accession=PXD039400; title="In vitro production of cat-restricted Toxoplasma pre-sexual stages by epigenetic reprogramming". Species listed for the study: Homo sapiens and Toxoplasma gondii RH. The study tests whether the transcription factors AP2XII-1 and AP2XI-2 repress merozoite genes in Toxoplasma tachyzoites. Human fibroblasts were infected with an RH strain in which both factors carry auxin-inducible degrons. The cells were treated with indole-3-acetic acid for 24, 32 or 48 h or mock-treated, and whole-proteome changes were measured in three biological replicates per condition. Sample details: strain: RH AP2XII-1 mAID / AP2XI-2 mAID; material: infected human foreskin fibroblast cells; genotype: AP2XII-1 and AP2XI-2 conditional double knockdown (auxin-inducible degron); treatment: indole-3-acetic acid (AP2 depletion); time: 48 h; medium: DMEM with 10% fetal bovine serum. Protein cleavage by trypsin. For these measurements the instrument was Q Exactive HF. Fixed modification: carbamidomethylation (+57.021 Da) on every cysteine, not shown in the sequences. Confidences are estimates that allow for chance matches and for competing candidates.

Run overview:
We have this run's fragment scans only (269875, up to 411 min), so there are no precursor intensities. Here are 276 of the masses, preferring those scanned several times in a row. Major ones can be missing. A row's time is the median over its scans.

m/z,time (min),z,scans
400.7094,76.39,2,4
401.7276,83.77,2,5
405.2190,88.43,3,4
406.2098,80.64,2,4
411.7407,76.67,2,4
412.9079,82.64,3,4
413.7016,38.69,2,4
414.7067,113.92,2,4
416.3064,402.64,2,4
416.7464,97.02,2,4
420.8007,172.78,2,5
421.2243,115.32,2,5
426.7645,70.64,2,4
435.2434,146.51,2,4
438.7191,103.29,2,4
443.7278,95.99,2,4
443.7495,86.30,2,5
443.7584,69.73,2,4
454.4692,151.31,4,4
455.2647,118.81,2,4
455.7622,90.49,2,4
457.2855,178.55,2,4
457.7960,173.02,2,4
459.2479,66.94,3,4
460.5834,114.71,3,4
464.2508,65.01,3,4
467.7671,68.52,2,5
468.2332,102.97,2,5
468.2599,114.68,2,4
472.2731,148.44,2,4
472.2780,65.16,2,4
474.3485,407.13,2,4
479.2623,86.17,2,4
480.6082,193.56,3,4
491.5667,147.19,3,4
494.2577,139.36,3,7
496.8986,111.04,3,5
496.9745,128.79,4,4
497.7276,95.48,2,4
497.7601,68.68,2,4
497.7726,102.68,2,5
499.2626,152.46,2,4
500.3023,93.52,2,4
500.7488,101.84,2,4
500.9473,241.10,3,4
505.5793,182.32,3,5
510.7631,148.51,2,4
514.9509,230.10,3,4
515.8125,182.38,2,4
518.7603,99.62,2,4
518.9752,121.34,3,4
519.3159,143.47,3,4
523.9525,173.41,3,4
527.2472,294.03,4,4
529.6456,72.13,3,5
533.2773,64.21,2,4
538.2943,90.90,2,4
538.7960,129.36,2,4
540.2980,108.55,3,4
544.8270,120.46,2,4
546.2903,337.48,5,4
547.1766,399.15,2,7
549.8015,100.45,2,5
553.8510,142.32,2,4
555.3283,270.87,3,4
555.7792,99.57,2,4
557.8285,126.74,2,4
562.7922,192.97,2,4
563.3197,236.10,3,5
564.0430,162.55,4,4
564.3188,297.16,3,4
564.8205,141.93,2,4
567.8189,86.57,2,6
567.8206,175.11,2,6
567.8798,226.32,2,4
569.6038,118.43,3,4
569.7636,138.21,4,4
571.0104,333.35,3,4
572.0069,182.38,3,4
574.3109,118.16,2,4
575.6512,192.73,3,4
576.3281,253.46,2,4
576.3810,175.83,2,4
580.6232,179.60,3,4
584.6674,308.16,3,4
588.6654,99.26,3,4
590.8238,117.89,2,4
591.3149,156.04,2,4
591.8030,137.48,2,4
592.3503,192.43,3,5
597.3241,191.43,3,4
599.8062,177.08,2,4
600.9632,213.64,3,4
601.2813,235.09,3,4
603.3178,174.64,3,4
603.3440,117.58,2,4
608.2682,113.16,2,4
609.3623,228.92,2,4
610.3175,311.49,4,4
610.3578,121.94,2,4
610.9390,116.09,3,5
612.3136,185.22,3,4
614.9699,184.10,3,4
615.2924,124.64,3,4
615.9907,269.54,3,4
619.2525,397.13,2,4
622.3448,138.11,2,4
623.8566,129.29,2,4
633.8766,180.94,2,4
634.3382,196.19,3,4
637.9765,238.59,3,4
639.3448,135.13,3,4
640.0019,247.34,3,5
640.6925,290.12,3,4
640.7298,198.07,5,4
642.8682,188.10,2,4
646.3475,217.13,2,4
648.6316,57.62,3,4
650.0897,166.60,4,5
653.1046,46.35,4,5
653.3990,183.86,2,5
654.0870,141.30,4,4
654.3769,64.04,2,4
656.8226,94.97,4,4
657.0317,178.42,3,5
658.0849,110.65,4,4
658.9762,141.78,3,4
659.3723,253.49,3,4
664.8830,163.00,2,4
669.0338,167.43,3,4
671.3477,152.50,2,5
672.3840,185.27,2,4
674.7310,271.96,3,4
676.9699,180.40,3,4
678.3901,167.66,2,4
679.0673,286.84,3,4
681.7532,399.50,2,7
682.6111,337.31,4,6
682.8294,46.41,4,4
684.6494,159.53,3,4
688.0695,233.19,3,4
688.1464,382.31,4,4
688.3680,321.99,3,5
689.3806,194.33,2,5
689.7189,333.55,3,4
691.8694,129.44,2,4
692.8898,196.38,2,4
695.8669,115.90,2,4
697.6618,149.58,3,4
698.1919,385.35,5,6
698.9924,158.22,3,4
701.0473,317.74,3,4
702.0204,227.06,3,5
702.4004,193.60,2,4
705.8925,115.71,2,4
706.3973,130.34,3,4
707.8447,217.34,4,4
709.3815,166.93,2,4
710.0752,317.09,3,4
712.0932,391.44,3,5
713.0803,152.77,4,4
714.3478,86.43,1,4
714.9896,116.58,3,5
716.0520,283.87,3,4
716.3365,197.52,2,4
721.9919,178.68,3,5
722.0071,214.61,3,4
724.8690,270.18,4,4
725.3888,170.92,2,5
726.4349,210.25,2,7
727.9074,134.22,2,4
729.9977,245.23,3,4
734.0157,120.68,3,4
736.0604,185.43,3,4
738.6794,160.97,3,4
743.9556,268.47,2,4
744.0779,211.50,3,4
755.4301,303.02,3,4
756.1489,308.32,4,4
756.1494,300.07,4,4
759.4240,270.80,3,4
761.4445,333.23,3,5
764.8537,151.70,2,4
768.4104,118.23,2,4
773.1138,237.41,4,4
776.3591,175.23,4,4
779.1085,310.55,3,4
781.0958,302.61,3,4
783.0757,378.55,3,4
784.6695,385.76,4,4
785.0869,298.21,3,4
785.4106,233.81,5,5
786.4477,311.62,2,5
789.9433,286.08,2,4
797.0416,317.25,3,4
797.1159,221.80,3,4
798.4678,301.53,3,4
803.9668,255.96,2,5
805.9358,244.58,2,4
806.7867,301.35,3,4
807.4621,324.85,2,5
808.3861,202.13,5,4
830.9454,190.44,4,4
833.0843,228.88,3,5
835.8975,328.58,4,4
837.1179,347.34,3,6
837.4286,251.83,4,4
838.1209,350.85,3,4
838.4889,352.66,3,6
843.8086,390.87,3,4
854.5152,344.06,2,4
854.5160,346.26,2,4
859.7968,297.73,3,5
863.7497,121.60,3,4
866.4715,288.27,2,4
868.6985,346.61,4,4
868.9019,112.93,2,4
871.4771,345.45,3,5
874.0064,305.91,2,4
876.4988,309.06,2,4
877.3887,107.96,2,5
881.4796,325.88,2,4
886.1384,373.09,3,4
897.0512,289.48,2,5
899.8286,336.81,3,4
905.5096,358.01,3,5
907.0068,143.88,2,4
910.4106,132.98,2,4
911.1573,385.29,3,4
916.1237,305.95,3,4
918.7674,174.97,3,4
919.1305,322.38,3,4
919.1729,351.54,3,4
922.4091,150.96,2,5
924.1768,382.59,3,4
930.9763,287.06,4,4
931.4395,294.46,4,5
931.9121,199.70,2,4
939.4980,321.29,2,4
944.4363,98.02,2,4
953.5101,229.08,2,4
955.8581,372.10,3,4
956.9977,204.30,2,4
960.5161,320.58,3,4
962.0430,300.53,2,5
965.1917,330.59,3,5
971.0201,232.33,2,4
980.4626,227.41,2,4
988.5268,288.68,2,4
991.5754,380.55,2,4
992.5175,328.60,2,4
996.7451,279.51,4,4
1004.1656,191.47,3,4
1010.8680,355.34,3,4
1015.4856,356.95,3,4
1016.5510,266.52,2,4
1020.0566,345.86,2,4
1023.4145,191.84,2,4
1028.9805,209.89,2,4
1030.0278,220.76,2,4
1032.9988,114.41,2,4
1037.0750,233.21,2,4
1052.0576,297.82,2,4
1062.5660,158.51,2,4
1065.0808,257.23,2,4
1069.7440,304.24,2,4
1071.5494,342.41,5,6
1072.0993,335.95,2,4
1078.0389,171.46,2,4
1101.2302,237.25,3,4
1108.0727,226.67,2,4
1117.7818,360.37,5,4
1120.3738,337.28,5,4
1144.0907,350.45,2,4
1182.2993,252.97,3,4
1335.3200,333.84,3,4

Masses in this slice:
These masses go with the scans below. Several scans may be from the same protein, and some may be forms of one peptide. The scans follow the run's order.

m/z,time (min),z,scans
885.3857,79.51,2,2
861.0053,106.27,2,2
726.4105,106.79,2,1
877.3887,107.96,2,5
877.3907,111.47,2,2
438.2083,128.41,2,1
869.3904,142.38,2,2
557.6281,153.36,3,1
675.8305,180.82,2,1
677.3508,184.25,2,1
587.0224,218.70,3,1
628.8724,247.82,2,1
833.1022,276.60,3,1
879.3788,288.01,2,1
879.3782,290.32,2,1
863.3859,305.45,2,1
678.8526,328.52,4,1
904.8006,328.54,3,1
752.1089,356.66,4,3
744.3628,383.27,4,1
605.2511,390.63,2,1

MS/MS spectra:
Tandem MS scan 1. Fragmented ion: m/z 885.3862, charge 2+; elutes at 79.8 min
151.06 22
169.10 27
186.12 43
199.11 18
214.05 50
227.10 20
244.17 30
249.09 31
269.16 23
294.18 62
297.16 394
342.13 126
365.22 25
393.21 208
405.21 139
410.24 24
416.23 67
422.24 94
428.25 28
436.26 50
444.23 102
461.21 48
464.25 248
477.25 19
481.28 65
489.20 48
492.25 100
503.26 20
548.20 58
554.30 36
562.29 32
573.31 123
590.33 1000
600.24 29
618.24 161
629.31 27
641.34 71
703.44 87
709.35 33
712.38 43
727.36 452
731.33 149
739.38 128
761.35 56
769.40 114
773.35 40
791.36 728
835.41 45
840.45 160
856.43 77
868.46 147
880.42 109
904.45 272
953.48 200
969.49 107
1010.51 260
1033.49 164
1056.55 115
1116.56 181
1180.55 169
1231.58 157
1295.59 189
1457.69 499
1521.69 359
Peak identities: y2 +PK = 244.17, y4 +TM(+15.99) = 492.25, y7 +PSD = 791.36, y8 +L = 904.45, y9 +E = 1033.49, y10 +F = 1180.55, y11 +D = 1295.59, y13 +PE = 1521.69, y13^2 = 761.35, b2 +TM(+15.99) = 249.09, y4-CH4SO = 428.25, y7-CH4SO = 727.36, y7-H2O = 773.35, y8-CH4SO = 840.45, y9-CH4SO = 969.49, y10-CH4SO = 1116.56, y11-CH4SO = 1231.58, y13-CH4SO = 1457.69, internal-PED = 342.13, internal-PEDF = 489.20, internal-PSDTM(+15.99) = 548.20, internal-PEDFE = 618.24, internal-PEDFEL = 731.33
ID: TM(+15.99)PEDFELPSDTM(+15.99)PK (very strong)
From: Cytochrome c oxidase, putative (BN1205_039200, B6KPB2, Toxoplasma gondii)

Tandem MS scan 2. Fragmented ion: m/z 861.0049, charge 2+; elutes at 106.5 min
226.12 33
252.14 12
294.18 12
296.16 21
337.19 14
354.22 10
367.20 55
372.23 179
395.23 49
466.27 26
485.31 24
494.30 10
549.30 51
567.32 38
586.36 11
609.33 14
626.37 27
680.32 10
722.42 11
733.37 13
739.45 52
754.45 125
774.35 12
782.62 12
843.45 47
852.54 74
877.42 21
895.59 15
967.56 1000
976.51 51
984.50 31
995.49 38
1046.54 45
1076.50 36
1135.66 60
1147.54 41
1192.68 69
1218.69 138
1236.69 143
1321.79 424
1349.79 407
Peak identities: y3 +PQK = 372.23, y4 +L = 485.31, y5 +T = 586.36, y7 +PA = 754.45, b6 = 626.37, b7 +I = 739.45, b8 +L = 852.54, b9 +D = 967.56, b11 +PA = 1135.66, b12 +T = 1236.69, b13 +L = 1349.79, y3-H2O = 354.22, b6-NH3 = 609.33, b7-NH3 = 722.42, b12-H2O = 1218.69, a13 = 1321.79, internal-PQ = 226.12
ID: LRGEAVILDPATLPQK (strong)
From: Cytochrome c oxidase, putative (BN1205_039200, B6KPB2, Toxoplasma gondii)

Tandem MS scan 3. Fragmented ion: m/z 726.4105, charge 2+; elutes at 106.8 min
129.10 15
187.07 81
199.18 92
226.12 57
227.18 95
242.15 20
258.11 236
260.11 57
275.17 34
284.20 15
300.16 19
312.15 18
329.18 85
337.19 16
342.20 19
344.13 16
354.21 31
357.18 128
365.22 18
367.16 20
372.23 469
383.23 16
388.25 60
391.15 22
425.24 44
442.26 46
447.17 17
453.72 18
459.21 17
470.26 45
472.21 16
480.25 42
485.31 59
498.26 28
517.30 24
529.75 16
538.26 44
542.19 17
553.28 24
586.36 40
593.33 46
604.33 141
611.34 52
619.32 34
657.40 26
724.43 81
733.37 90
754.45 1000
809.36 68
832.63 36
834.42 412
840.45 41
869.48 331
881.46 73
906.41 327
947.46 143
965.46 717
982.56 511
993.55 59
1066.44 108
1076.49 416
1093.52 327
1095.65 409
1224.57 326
Against scan 2, this peptide measures about 269.19 Da lighter. The peaks in common include that scan's y3, y4, y5 and y7. Shifted by that mass: that scan's b6 to 357.18 (b4 here), b7 to 470.26 (b5 here).
Peak identities: y2 +QK = 275.17, y3 +P = 372.23, y4 +L = 485.31, y5 +T = 586.36, y6 +A = 657.40, y7 +P = 754.45, y8 +D = 869.48, y9 +L = 982.56, y10 +I = 1095.65, b2 +GE = 187.07, b3 +A = 258.11, b4 +V = 357.18, b5 +I = 470.26, y1-H2O = 129.10, y3-H2O = 354.21, a4 = 329.18, a5 = 442.26, internal-PQ = 226.12, internal-AVI = 284.20, internal-EAV = 300.16, internal-ILD = 342.20, internal-PATL = 383.23
ID: GEAVILDPATLPQK (very strong)
From: Cytochrome c oxidase, putative (BN1205_039200, B6KPB2, Toxoplasma gondii)
Looks chimeric with: LLMQMTESELQK, charge 2, m/z 725.87; its peaks: b2 = 227.18, y3 = 388.25, y4 = 517.30, y5 = 604.33, y6 = 733.37, y7 = 834.42, y8 = 965.46, y9 = 1093.52, y10 = 1224.57

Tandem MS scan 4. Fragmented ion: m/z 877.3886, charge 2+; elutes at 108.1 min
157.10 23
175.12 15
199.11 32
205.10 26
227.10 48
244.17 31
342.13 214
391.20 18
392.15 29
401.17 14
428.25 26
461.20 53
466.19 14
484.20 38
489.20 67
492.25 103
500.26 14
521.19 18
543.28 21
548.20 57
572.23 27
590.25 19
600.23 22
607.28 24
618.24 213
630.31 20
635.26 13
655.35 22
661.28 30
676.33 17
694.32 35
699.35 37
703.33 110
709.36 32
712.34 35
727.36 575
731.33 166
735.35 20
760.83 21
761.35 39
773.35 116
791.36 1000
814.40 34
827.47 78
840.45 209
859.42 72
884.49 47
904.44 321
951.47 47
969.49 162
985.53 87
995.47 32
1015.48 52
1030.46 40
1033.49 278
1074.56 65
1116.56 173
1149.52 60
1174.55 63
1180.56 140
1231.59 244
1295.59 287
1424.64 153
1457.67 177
Against scan 1, this peptide measures about 16.00 Da lighter. Shared peaks include scan 1's y2, y4, y7, y8, y9, y10, y11 and y13^2.
Peak identities: y2 +PK = 244.17, y3 +M(+15.99) = 391.20, y4 +T = 492.25, y5 +D = 607.28, y6 +S = 694.32, y7 +P = 791.36, y8 +L = 904.44, y9 +E = 1033.49, y10 +F = 1180.56, y11 +D = 1295.59, y12 +E = 1424.64, y13^2 +P = 761.35, y4-CH4SO = 428.25, y5-CH4SO = 543.28, y5-NH3 = 590.25, y6-CH4SO = 630.31, y7-CH4SO = 727.36, y7-H2O = 773.35, y8-CH4SO = 840.45, y9-CH4SO = 969.49, y9-H2O = 1015.48, y10-CH4SO = 1116.56, y11-CH4SO = 1231.59, a2 = 205.10, internal-PE-CO = 199.11, internal-PE = 227.10, internal-PED = 342.13, internal-EDF = 392.15, internal-PSDT = 401.17, internal-PEDF = 489.20, internal-EDFE = 521.19, internal-PEDFE = 618.24, internal-PEDFEL = 731.33
ID: TMPEDFELPSDTM(+15.99)PK (very strong)
From: Cytochrome c oxidase, putative (BN1205_039200, B6KPB2, Toxoplasma gondii)

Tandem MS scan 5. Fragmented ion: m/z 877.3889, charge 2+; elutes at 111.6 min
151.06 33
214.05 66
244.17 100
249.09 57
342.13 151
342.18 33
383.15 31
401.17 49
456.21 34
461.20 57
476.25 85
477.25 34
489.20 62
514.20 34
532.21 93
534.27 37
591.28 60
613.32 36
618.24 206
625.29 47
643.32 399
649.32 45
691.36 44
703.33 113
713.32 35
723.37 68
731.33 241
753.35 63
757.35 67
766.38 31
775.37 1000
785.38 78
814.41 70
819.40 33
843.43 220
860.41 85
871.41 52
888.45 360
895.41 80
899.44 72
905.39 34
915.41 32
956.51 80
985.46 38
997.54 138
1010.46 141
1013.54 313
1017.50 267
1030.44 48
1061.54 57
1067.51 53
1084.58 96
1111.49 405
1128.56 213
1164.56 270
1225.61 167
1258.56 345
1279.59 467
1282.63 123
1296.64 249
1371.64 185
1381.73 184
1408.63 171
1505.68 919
Relative to scan 1, the neutral mass is about 15.99 Da lighter. Shared peaks include scan 1's b2 and y2. Moved by the same mass: scan 1's y4 to 476.25, y7 to 775.37, y8 to 888.45, y9 to 1017.50, y10 to 1164.56.
Peak identities: y2 +PK = 244.17, y4 +TM = 476.25, y5 +D = 591.28, y7 +PS = 775.37, y8 +L = 888.45, y9 +E = 1017.50, y10 +F = 1164.56, y11 +D = 1279.59, y12 +E = 1408.63, y13 +P = 1505.68, y13^2 = 753.35, b2 +TM(+15.99) = 249.09, y7-H2O = 757.35, b8-CH4SO = 915.41, internal-PED = 342.13, internal-PSDT = 401.17, internal-PEDF = 489.20, internal-PSDTM = 532.21, internal-PEDFE = 618.24, internal-PEDFEL = 731.33
ID: TM(+15.99)PEDFELPSDTMPK (very strong)
From: Cytochrome c oxidase, putative (BN1205_039200, B6KPB2, Toxoplasma gondii)

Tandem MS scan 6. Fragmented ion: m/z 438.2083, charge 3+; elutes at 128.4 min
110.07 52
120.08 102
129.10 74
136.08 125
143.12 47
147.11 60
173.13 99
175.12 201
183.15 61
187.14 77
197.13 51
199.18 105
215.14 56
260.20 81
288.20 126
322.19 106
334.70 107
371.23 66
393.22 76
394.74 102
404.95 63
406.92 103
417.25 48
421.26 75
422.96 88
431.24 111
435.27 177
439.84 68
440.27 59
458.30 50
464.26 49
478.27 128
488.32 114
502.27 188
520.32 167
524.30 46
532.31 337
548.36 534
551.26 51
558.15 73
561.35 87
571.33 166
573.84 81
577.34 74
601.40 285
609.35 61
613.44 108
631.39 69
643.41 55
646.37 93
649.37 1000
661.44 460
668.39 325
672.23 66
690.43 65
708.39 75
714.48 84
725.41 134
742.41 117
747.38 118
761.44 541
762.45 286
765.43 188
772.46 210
Peak identities: y1 +K = 147.11, y2 +L = 260.20, y5 +QNF = 649.37, y6 +L = 762.45, y1-H2O = 129.10, F immonium = 120.08
ID: (+42.01)-M(+15.99)SNCLQNFLK (weak)
From: 3-oxoacyl-[acyl-carrier-protein] synthase, mitochondrial (OXSM, Q9NWU1, Homo sapiens), if the peptide is right

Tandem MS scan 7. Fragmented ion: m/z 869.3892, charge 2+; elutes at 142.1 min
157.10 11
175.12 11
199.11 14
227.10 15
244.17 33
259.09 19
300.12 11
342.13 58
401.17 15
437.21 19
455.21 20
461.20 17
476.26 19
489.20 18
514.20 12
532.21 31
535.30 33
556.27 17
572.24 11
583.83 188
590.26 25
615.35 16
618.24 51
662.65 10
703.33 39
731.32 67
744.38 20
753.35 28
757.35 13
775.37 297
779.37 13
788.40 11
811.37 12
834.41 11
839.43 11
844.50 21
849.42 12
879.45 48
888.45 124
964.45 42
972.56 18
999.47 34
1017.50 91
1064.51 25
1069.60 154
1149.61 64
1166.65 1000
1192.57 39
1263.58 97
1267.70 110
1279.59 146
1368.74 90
Compared with scan 4, this peptide measures about 16.00 Da lighter. Recurring here: that scan's y2. Shifted by that mass: that scan's y4 to 476.26, y7 to 775.37, y8 to 888.45, y9 to 1017.50, y11 to 1279.59.
Peak identities: y2 +PK = 244.17, y4 +TM = 476.26, y7 +PSD = 775.37, y8 +L = 888.45, y9 +E = 1017.50, y11 +DF = 1279.59, y13^2 +PE = 753.35, y7-H2O = 757.35, y9-H2O = 999.47, internal-PSD = 300.12, internal-PED = 342.13, internal-PSDT = 401.17, internal-PEDF = 489.20, internal-PSDTM = 532.21, internal-PEDFE = 618.24, internal-PEDFEL = 731.32
ID: TMPEDFELPSDTMPK (very strong)
From: Cytochrome c oxidase, putative (BN1205_039200, B6KPB2, Toxoplasma gondii)

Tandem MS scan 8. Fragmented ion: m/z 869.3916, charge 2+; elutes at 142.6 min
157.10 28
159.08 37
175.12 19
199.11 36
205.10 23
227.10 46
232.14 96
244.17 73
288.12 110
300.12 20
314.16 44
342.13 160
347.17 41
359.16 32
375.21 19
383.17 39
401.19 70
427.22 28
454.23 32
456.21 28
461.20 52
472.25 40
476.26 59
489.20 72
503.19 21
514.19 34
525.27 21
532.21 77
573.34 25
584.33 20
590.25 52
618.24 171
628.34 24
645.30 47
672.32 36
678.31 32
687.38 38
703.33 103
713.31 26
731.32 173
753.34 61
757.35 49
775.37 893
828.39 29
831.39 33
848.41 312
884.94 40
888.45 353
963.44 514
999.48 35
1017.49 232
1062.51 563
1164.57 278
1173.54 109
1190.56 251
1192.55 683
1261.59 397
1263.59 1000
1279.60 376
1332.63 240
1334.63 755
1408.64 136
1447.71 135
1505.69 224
Same precursor as scan 7. Shared peaks include scan 7's y2, y4, y7, y8, y9, y11 and y13^2.
Peak identities: y2 +PK = 244.17, y3 +M = 375.21, y4 +T = 476.26, y6 +SD = 678.31, y7 +P = 775.37, y8 +L = 888.45, y9 +E = 1017.49, y10 +F = 1164.57, y11 +D = 1279.60, y12 +E = 1408.64, y13 +P = 1505.69, y13^2 = 753.34, y7-H2O = 757.35, y9-H2O = 999.48, y11-H2O = 1261.59, a2 = 205.10, internal-PSD = 300.12, internal-PED = 342.13, internal-ELPS = 427.22, internal-PEDF = 489.20, internal-PSDTM = 532.21, internal-PEDFE = 618.24, internal-PEDFEL = 731.32
ID: TMPEDFELPSDTMPK (very strong)
From: Cytochrome c oxidase, putative (BN1205_039200, B6KPB2, Toxoplasma gondii)

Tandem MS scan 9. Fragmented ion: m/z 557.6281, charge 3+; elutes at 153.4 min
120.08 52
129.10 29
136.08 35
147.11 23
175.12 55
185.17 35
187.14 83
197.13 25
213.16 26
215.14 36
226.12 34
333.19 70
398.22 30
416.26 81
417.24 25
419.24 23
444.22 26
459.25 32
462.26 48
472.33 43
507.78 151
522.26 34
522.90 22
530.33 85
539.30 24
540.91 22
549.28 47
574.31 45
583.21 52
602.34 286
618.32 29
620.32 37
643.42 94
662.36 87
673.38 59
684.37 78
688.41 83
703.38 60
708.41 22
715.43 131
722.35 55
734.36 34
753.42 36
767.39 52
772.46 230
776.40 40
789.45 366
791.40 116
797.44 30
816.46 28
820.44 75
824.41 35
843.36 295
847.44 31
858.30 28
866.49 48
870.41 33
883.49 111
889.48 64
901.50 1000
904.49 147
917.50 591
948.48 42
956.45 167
Peak identities: y1 +R = 175.12, y3 +LQ = 416.26, y4 +W = 602.34, y5 +I = 715.43, b3 +IFH = 398.22, b8 = 843.36, b9 +I = 956.45, F immonium = 120.08
ID: IFHGADSDIIWLQR (strong)
From: 3'-5' exonuclease domain-containing protein (BN1205_004940, B9QDK9, Toxoplasma gondii)
Looks chimeric with: VPPFVAAAWR, charge 2, m/z 557.32; its peaks: b2 = 197.13, y5 = 574.31, y6 = 673.38, y7 = 820.44, y8 = 917.50

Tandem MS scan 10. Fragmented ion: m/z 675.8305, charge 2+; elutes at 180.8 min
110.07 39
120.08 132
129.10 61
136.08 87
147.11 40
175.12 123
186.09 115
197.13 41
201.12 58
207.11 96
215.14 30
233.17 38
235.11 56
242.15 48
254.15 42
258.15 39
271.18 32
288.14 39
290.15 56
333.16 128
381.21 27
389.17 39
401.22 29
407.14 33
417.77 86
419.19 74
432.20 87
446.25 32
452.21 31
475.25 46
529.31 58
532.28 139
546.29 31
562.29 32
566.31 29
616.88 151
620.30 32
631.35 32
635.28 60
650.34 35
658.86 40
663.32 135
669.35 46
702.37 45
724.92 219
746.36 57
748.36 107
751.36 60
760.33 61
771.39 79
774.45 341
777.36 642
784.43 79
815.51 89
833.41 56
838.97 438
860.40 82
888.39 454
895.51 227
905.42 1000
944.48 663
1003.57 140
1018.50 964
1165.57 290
Peak identities: y1 +R = 175.12, y2 +D = 290.15, y3 +E = 419.19, y4 +I = 532.28, y5 +M = 663.32, y6 +N = 777.36, y7 +Q = 905.42, y8 +L = 1018.50, y9 +F = 1165.57, b2 +AN = 186.09, b3 +F = 333.16, b4 +L = 446.25, y6-NH3 = 760.33, y7-NH3 = 888.39, internal-LQ = 242.15, F immonium = 120.08
ID: ANFLQNMIEDR (very strong)
From: Protein transport protein Sec24A (SEC24A, O95486, Homo sapiens)

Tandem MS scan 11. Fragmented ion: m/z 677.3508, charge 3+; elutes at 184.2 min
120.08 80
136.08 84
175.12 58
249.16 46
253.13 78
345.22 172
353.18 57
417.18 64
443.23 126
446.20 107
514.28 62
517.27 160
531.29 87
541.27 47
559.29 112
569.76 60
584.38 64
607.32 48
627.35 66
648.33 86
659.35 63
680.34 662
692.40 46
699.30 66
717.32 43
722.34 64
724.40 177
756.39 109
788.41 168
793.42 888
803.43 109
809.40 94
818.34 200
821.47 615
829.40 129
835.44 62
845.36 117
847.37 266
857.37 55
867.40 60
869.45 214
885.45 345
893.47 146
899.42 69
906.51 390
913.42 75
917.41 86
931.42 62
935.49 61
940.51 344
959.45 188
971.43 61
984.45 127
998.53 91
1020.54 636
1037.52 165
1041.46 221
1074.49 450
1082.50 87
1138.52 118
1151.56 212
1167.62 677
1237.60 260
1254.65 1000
Peak identities: y1 +R = 175.12, y7 = 788.41, y8 +P = 885.45, y8^2 = 443.23, b9 = 998.53, F immonium = 120.08
ID: QLVQETTTPFPFAPNPSR (weak)
From: Putative viral A-type inclusion protein (BN1205_104270, B9QJR6, Toxoplasma gondii), if the peptide is right

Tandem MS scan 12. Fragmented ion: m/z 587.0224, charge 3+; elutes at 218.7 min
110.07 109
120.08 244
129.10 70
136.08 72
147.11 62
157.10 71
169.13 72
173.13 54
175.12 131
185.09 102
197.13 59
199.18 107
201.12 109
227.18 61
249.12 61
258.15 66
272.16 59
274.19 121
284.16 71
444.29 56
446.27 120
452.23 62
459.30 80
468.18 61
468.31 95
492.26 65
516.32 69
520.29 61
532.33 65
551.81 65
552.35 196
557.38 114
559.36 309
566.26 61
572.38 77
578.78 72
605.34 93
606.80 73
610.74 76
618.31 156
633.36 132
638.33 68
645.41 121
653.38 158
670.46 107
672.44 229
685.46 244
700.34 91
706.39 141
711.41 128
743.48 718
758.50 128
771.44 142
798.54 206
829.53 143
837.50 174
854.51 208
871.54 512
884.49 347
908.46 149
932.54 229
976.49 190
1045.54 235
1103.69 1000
Peak identities: y1 +K = 147.11, y4 +LAQ = 459.30, y5 +L = 572.38, y6 +L = 685.46, y7 +L = 798.54, y8^2 +H = 468.31, y10 +PA = 1103.69, y10^2 = 552.35, b2 +SP = 185.09, b3 +V = 284.16, y1-H2O = 129.10, y2-NH3 = 258.15, a2 = 157.10, internal-SLA = 272.16, internal-PAHLL = 532.33, internal-PAHLLL = 645.41, H immonium = 110.07
ID: SPVSLATPAHLLLLAQK (very strong)
From: 3'-5' exonuclease domain-containing protein (BN1205_004940, B9QDK9, Toxoplasma gondii)

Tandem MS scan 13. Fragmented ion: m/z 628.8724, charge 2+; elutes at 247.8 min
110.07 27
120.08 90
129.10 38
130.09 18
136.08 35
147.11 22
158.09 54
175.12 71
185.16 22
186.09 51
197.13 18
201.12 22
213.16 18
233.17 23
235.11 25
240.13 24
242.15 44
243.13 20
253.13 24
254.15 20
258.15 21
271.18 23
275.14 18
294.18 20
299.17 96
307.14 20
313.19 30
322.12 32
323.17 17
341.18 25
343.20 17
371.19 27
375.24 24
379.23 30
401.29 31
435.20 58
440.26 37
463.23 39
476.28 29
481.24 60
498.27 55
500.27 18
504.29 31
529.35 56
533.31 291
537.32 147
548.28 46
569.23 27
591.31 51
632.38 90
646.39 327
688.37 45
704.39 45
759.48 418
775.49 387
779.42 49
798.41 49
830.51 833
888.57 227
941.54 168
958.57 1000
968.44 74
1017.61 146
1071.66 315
Peak identities: y1 +R = 175.12, y3 +VT = 375.24, y4 +T = 476.28, y5 +G = 533.31, y6 +L = 646.39, y7 +L = 759.48, y8 +A = 830.51, y9 +Q = 958.57, y10 +L = 1071.66, b2 +NA = 186.09, b3 +L = 299.17, b5 +QA = 498.27, y9-NH3 = 941.54, b5-NH3 = 481.24, a2 = 158.09, a3 = 271.18, internal-TV = 201.12, internal-GTV-H2O = 240.13, internal-LQ = 242.15, internal-GTV = 258.15, internal-ALQ = 313.19
ID: NALQALLGTVTR (very strong)
From: 3'-5' exonuclease domain-containing protein (BN1205_004940, B9QDK9, Toxoplasma gondii)

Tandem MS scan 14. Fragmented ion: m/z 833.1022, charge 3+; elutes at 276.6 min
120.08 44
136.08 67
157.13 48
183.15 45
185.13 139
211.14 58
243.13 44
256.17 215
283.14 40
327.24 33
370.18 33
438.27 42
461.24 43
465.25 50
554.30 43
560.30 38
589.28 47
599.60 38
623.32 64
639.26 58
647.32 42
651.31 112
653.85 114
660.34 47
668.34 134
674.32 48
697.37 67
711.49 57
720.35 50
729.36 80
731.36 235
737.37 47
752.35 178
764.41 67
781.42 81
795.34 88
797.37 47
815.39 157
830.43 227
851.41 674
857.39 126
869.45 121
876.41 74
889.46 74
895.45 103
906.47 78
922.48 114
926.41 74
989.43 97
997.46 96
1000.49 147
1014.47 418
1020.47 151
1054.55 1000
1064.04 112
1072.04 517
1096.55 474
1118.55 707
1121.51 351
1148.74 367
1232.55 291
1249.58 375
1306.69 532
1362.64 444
Peak identities: y4 = 461.24, y5 +V = 560.30, y6 +H = 697.37, y7 +C = 857.39, y8 +Y = 1020.47, y9 +T = 1121.51, y10 +Q = 1249.58, y11 +L = 1362.64, y20^2 = 1072.04, b2 +AL = 185.13, b3 +A = 256.17, y10-NH3 = 1232.55, y12-H2O^2 = 729.36, a2 = 157.13, internal-PGGA = 283.14, internal-PGGAS = 370.18, Y immonium = 136.08
ID: ALAVPGGASLANLLQTYCHVEANK (strong)
From: 3'-5' exonuclease domain-containing protein (BN1205_004940, B9QDK9, Toxoplasma gondii)

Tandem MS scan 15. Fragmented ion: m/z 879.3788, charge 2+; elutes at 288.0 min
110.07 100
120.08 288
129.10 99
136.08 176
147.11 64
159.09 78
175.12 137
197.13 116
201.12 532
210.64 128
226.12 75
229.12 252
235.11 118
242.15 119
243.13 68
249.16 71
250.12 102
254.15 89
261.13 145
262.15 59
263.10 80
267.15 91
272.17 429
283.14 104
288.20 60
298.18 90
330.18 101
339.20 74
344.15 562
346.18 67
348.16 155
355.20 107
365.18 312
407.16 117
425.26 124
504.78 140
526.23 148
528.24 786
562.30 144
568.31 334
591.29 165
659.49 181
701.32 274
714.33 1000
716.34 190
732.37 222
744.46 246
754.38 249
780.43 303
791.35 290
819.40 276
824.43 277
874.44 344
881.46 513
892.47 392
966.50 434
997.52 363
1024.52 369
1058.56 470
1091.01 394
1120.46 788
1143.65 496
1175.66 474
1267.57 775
Peak identities: y1 +K = 147.11, y2 +W(+31.99) = 365.18, y3 +Y = 528.24, y4 +W = 714.33, b2 +DL = 229.12, b3 +D = 344.15, y1-H2O = 129.10, y2-NH3 = 348.16, a2 = 201.12, F immonium = 120.08, Y immonium = 136.08, W immonium = 159.09
ID: DLDFFENYWYW(+31.99)K (strong)
From: Cytochrome c oxidase, putative (BN1205_039200, B6KPB2, Toxoplasma gondii)

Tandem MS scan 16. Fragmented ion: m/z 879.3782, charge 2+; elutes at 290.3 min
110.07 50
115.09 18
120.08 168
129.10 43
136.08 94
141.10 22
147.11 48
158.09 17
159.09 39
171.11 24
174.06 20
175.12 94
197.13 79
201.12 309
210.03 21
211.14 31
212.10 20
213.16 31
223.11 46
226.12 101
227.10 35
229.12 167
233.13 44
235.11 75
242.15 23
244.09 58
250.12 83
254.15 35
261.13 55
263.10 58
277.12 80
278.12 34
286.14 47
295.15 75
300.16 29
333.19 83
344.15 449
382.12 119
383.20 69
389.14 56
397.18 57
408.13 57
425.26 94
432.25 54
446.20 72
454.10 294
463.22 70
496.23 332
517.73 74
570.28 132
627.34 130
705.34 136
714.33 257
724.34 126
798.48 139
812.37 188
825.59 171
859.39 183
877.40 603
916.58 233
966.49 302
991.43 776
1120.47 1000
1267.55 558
The same precursor as scan 15, but 2 min later. A modification may sit on another residue here, which would move the fragments between the two sites. The peaks in common include that scan's b2, b3, y1 and y4.
Peak identities: y1 +K = 147.11, y2 +W = 333.19, y4 +W(+31.99)Y = 714.33, y5 +Y = 877.40, y6 +N = 991.43, y6^2 = 496.23, y7 +E = 1120.47, y8 +F = 1267.55, b2 +DL = 229.12, b3 +D = 344.15, y1-H2O = 129.10, a2 = 201.12, internal-DF-CO = 235.11, internal-EN = 244.09, internal-NY-CO = 250.12, internal-DF = 263.10, internal-FE = 277.12, internal-NY = 278.12, internal-FF = 295.15, F immonium = 120.08, Y immonium = 136.08, W immonium = 159.09
ID: DLDFFENYW(+31.99)YWK (strong)
From: Cytochrome c oxidase, putative (BN1205_039200, B6KPB2, Toxoplasma gondii)

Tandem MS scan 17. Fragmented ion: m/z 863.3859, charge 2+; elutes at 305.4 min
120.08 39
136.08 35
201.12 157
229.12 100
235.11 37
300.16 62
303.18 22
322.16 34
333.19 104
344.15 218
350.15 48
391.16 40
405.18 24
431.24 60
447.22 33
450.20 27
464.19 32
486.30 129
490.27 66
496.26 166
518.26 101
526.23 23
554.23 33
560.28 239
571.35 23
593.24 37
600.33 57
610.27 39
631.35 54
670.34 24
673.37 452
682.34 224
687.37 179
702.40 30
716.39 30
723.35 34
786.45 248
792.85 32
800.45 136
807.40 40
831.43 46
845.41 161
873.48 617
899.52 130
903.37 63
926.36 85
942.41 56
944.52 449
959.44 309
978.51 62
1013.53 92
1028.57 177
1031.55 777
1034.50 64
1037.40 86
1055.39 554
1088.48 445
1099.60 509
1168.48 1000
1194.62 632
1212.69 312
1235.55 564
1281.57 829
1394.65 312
Against scan 16, this peptide measures about 31.98 Da lighter. Recurring here: scan 16's b2, b3 and y2. Shifted by that mass: scan 16's y4 to 682.34, y5 to 845.41, y6 to 959.44, y7 to 1088.48, y8 to 1235.55.
Peak identities: y2 +WK = 333.19, y3 +Y = 496.26, y4 +W = 682.34, y5 +Y = 845.41, y6 +N = 959.44, y7 +E = 1088.48, y8 +F = 1235.55, b2 +DL = 229.12, b3 +D = 344.15, y6-NH3 = 942.41, a2 = 201.12, internal-FEN = 391.16, internal-NYW = 464.19, internal-FENY = 554.23, internal-ENYW = 593.24, F immonium = 120.08, Y immonium = 136.08
ID: DLDFFENYWYWK (very strong)
From: Cytochrome c oxidase, putative (BN1205_039200, B6KPB2, Toxoplasma gondii)

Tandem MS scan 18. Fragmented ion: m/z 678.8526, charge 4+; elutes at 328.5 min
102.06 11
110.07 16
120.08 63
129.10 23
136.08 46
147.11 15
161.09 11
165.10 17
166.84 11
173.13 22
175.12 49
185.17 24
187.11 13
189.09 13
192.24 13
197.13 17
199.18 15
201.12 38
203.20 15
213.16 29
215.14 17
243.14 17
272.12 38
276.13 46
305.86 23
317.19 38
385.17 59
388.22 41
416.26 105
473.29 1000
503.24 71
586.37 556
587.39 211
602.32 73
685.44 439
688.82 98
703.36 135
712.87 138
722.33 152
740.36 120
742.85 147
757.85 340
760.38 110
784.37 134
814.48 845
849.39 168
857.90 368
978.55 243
Peak identities: y1 +R = 175.12, y3 +AA = 317.19, y4 +V = 416.26, y5 +G = 473.29, y6 +L = 586.37, y7 +V = 685.44, y8 +E = 814.48, b2 +TS = 189.09, b14^2 = 722.33, b15^2 +A = 757.85, b17^2 +AE = 857.90, b16-H2O^2 = 784.37, b17-NH3^2 = 849.39, a2 = 161.09, internal-VL-CO = 185.17, internal-LT-H2O = 197.13, internal-VL = 213.16, internal-LT = 215.14, internal-LE = 243.14, internal-AAE = 272.12, E immonium = 102.06, H immonium = 110.07
ID: TSSSETATQLTHQAAAEALEVLGVAAR (strong)
From: 3'-5' exonuclease domain-containing protein (BN1205_004940, B9QDK9, Toxoplasma gondii)

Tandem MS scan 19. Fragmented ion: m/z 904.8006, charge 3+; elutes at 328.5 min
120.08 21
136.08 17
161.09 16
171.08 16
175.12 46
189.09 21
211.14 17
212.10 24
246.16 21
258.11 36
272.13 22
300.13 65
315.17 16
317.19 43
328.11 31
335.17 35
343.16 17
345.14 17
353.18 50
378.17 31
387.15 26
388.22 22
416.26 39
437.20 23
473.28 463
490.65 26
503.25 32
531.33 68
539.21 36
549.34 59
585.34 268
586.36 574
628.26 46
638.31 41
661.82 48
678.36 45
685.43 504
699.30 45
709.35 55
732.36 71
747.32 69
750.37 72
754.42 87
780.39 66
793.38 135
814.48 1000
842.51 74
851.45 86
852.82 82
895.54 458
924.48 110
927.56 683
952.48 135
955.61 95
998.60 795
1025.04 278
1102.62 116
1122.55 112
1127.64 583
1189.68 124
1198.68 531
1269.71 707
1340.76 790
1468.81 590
The same neutral mass as scan 18, at another charge and at about the same time. The peaks in common include scan 18's b2, y1, y3, y4, y5, y6, y7 and y8.
Peak identities: y1 +R = 175.12, y2 +A = 246.16, y3 +A = 317.19, y4 +V = 416.26, y5 +G = 473.28, y6 +L = 586.36, y7 +V = 685.43, y8 +E = 814.48, y9 +L = 927.56, y10 +A = 998.60, y11 +E = 1127.64, y12 +A = 1198.68, y13 +A = 1269.71, y14 +A = 1340.76, y15 +Q = 1468.81, b2 +TS = 189.09, b16^2 = 793.38, b2-H2O = 171.08, b3-H2O = 258.11, b4-H2O = 345.14, b8-H2O = 747.32, a2 = 161.09, internal-AAE = 272.13
ID: TSSSETATQLTHQAAAEALEVLGVAAR (very strong)
From: 3'-5' exonuclease domain-containing protein (BN1205_004940, B9QDK9, Toxoplasma gondii)

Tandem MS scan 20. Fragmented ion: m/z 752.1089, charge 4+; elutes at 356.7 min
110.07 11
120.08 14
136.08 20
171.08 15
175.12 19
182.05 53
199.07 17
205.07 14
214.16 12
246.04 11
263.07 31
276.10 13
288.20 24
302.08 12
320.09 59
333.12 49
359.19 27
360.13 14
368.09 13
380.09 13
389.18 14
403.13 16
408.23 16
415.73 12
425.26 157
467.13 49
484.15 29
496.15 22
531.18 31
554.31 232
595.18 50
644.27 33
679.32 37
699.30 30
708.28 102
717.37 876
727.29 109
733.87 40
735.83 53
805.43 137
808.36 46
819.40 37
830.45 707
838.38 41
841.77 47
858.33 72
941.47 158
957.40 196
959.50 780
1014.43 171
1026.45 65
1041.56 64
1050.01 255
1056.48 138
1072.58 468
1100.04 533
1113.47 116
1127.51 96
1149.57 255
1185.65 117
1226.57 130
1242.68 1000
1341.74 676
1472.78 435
Peak identities: y1 +R = 175.12, y2 +L = 288.20, y3 +H = 425.26, y4 +E = 554.31, y5 +Y = 717.37, y5^2 = 359.19, y6 +L = 830.45, y6^2 = 415.73, y7 +E = 959.50, y8 +L = 1072.58, y9 +L = 1185.65, y10 +G = 1242.68, y11 +V = 1341.74, y12 +M = 1472.78, y13^2 +H = 805.43, y18^2 = 1100.04, y19^2 +V = 1149.57, b2 +DM(+15.99) = 263.07, b3 +G = 320.09, b4 +M(+15.99) = 467.13, b5 +Q = 595.18, b6 +I = 708.28, b21^2 = 1226.57, y3-NH3 = 408.23, b2-CH4SO = 199.07, b3-H2O = 302.08, b4-CH4SO = 403.13, b5-CH4SO = 531.18, b6-CH4SO = 644.27, internal-M(+15.99)G = 205.07, internal-M(+15.99)Q = 276.10, internal-GM(+15.99)Q = 333.12, H immonium = 110.07, Y immonium = 136.08
ID: DM(+15.99)GM(+15.99)QIVTEETEHMVGLLELYEHLR (very strong)
From: Cytochrome c oxidase, putative (BN1205_039200, B6KPB2, Toxoplasma gondii)

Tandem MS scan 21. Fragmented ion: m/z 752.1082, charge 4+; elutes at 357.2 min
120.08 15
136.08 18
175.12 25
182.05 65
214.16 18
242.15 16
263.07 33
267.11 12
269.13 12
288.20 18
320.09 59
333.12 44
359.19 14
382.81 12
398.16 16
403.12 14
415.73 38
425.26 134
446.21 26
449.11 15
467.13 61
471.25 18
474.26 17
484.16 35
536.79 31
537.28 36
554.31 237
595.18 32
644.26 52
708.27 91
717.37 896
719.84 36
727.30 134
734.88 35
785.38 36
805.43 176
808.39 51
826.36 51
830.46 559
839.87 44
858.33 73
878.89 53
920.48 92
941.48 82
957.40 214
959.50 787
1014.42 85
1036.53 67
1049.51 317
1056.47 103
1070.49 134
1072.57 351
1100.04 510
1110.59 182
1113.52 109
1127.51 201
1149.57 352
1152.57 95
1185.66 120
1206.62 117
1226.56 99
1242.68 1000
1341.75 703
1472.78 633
Same precursor as scan 20. Recurring here: scan 20's y8, y9, y10, y11, y12, y13^2, y18^2 and y19^2.
Peak identities: y1 +R = 175.12, y2 +L = 288.20, y3 +H = 425.26, y4 +E = 554.31, y5 +Y = 717.37, y5^2 = 359.19, y6 +L = 830.46, y6^2 = 415.73, y7 +E = 959.50, y8 +L = 1072.57, y8^2 = 536.79, y9 +L = 1185.66, y10 +G = 1242.68, y11 +V = 1341.75, y12 +M = 1472.78, y13^2 +H = 805.43, y15^2 +TE = 920.48, y17^2 +EE = 1049.51, y18^2 +T = 1100.04, y19^2 +V = 1149.57, b2 +DM(+15.99) = 263.07, b3 +G = 320.09, b4 +M(+15.99) = 467.13, b5 +Q = 595.18, b6 +I = 708.27, b21^2 = 1226.56, y4-NH3 = 537.28, y7-H2O = 941.48, y7-H2O^2 = 471.25, b4-H2O = 449.11, internal-QI-CO = 214.16, internal-QI = 242.15, internal-GM(+15.99)Q = 333.12, Y immonium = 136.08
ID: DM(+15.99)GM(+15.99)QIVTEETEHMVGLLELYEHLR (very strong)
From: Cytochrome c oxidase, putative (BN1205_039200, B6KPB2, Toxoplasma gondii)

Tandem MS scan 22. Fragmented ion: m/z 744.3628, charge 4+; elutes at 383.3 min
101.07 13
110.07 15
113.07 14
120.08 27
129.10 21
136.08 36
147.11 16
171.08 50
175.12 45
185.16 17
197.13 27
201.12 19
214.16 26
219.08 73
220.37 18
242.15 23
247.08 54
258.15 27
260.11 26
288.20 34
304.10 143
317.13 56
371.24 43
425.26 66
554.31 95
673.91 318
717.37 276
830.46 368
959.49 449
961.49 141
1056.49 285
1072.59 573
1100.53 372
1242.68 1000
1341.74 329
Peak identities: y1 +R = 175.12, y2 +L = 288.20, y3 +H = 425.26, y4 +E = 554.31, y5 +Y = 717.37, y6 +L = 830.46, y7 +E = 959.49, y8 +L = 1072.59, y10 +GL = 1242.68, y11 +V = 1341.74, b2 +DM = 247.08, b3 +G = 304.10, a2 = 219.08, internal-VT = 201.12, internal-QI-CO = 214.16, internal-QI = 242.15, internal-MQ = 260.11, internal-GMQ = 317.13, Q immonium = 101.07, H immonium = 110.07, Y immonium = 136.08
ID: DMGMQIVTEETEHMVGLLELYEHLR at M+1 (very strong)
From: Cytochrome c oxidase, putative (BN1205_039200, B6KPB2, Toxoplasma gondii)

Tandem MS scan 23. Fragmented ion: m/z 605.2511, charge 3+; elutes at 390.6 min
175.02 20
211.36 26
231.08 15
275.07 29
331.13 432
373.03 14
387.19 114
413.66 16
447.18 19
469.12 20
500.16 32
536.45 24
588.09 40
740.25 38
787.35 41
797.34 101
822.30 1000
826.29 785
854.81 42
Peak identities: none made
ID: unknown

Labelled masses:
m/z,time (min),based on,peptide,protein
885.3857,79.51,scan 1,TM(+15.99)PEDFELPSDTM(+15.99)PK,"Cytochrome c oxidase, putative (B6KPB2)"
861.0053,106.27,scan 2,LRGEAVILDPATLPQK,"Cytochrome c oxidase, putative (B6KPB2)"
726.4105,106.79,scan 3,GEAVILDPATLPQK,"Cytochrome c oxidase, putative (B6KPB2)"
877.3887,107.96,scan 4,TMPEDFELPSDTM(+15.99)PK,"Cytochrome c oxidase, putative (B6KPB2)"
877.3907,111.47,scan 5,TM(+15.99)PEDFELPSDTMPK,"Cytochrome c oxidase, putative (B6KPB2)"
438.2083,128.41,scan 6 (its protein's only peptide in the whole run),(+42.01)-M(+15.99)SNCLQNFLK (uncertain),"OXSM, if the peptide is right (rests on one peptide)"
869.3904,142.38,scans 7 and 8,TMPEDFELPSDTMPK,"Cytochrome c oxidase, putative (B6KPB2)"
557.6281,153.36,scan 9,IFHGADSDIIWLQR,3'-5' exonuclease domain-containing protein (B9QDK9)
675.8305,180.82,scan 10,ANFLQNMIEDR,SEC24A
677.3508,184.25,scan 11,QLVQETTTPFPFAPNPSR (uncertain),"Putative viral A-type inclusion protein (B9QJR6), if the peptide is right"
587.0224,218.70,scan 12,SPVSLATPAHLLLLAQK,3'-5' exonuclease domain-containing protein (B9QDK9)
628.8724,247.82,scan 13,NALQALLGTVTR,3'-5' exonuclease domain-containing protein (B9QDK9)
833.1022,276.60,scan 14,ALAVPGGASLANLLQTYCHVEANK,3'-5' exonuclease domain-containing protein (B9QDK9)
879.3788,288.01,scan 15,DLDFFENYWYW(+31.99)K,"Cytochrome c oxidase, putative (B6KPB2)"
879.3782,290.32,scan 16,DLDFFENYW(+31.99)YWK,"Cytochrome c oxidase, putative (B6KPB2)"
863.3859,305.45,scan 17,DLDFFENYWYWK,"Cytochrome c oxidase, putative (B6KPB2)"
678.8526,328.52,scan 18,TSSSETATQLTHQAAAEALEVLGVAAR,3'-5' exonuclease domain-containing protein (B9QDK9)
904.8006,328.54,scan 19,TSSSETATQLTHQAAAEALEVLGVAAR,3'-5' exonuclease domain-containing protein (B9QDK9)
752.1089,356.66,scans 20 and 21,DM(+15.99)GM(+15.99)QIVTEETEHMVGLLELYEHLR,"Cytochrome c oxidase, putative (B6KPB2)"
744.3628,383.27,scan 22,DMGMQIVTEETEHMVGLLELYEHLR at M+1,"Cytochrome c oxidase, putative (B6KPB2)"
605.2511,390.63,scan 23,no label,-

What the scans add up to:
- Scans 1, 2, 3, 4, 5, 7, 8, 15, 16, 17, 20, 21 and 22: 5 peptides of Cytochrome c oxidase, putative (BN1205_039200, B6KPB2, Toxoplasma gondii). These scans cover residues 86-100, 112-139 and 147-171 of its 310 residues.
- Scans 9, 12, 13, 14, 18 and 19: 5 peptides of 3'-5' exonuclease domain-containing protein (BN1205_004940, B9QDK9, Toxoplasma gondii). These scans cover residues 28-39, 57-83, 539-552, 570-593 and 725-741 of its 1353 residues.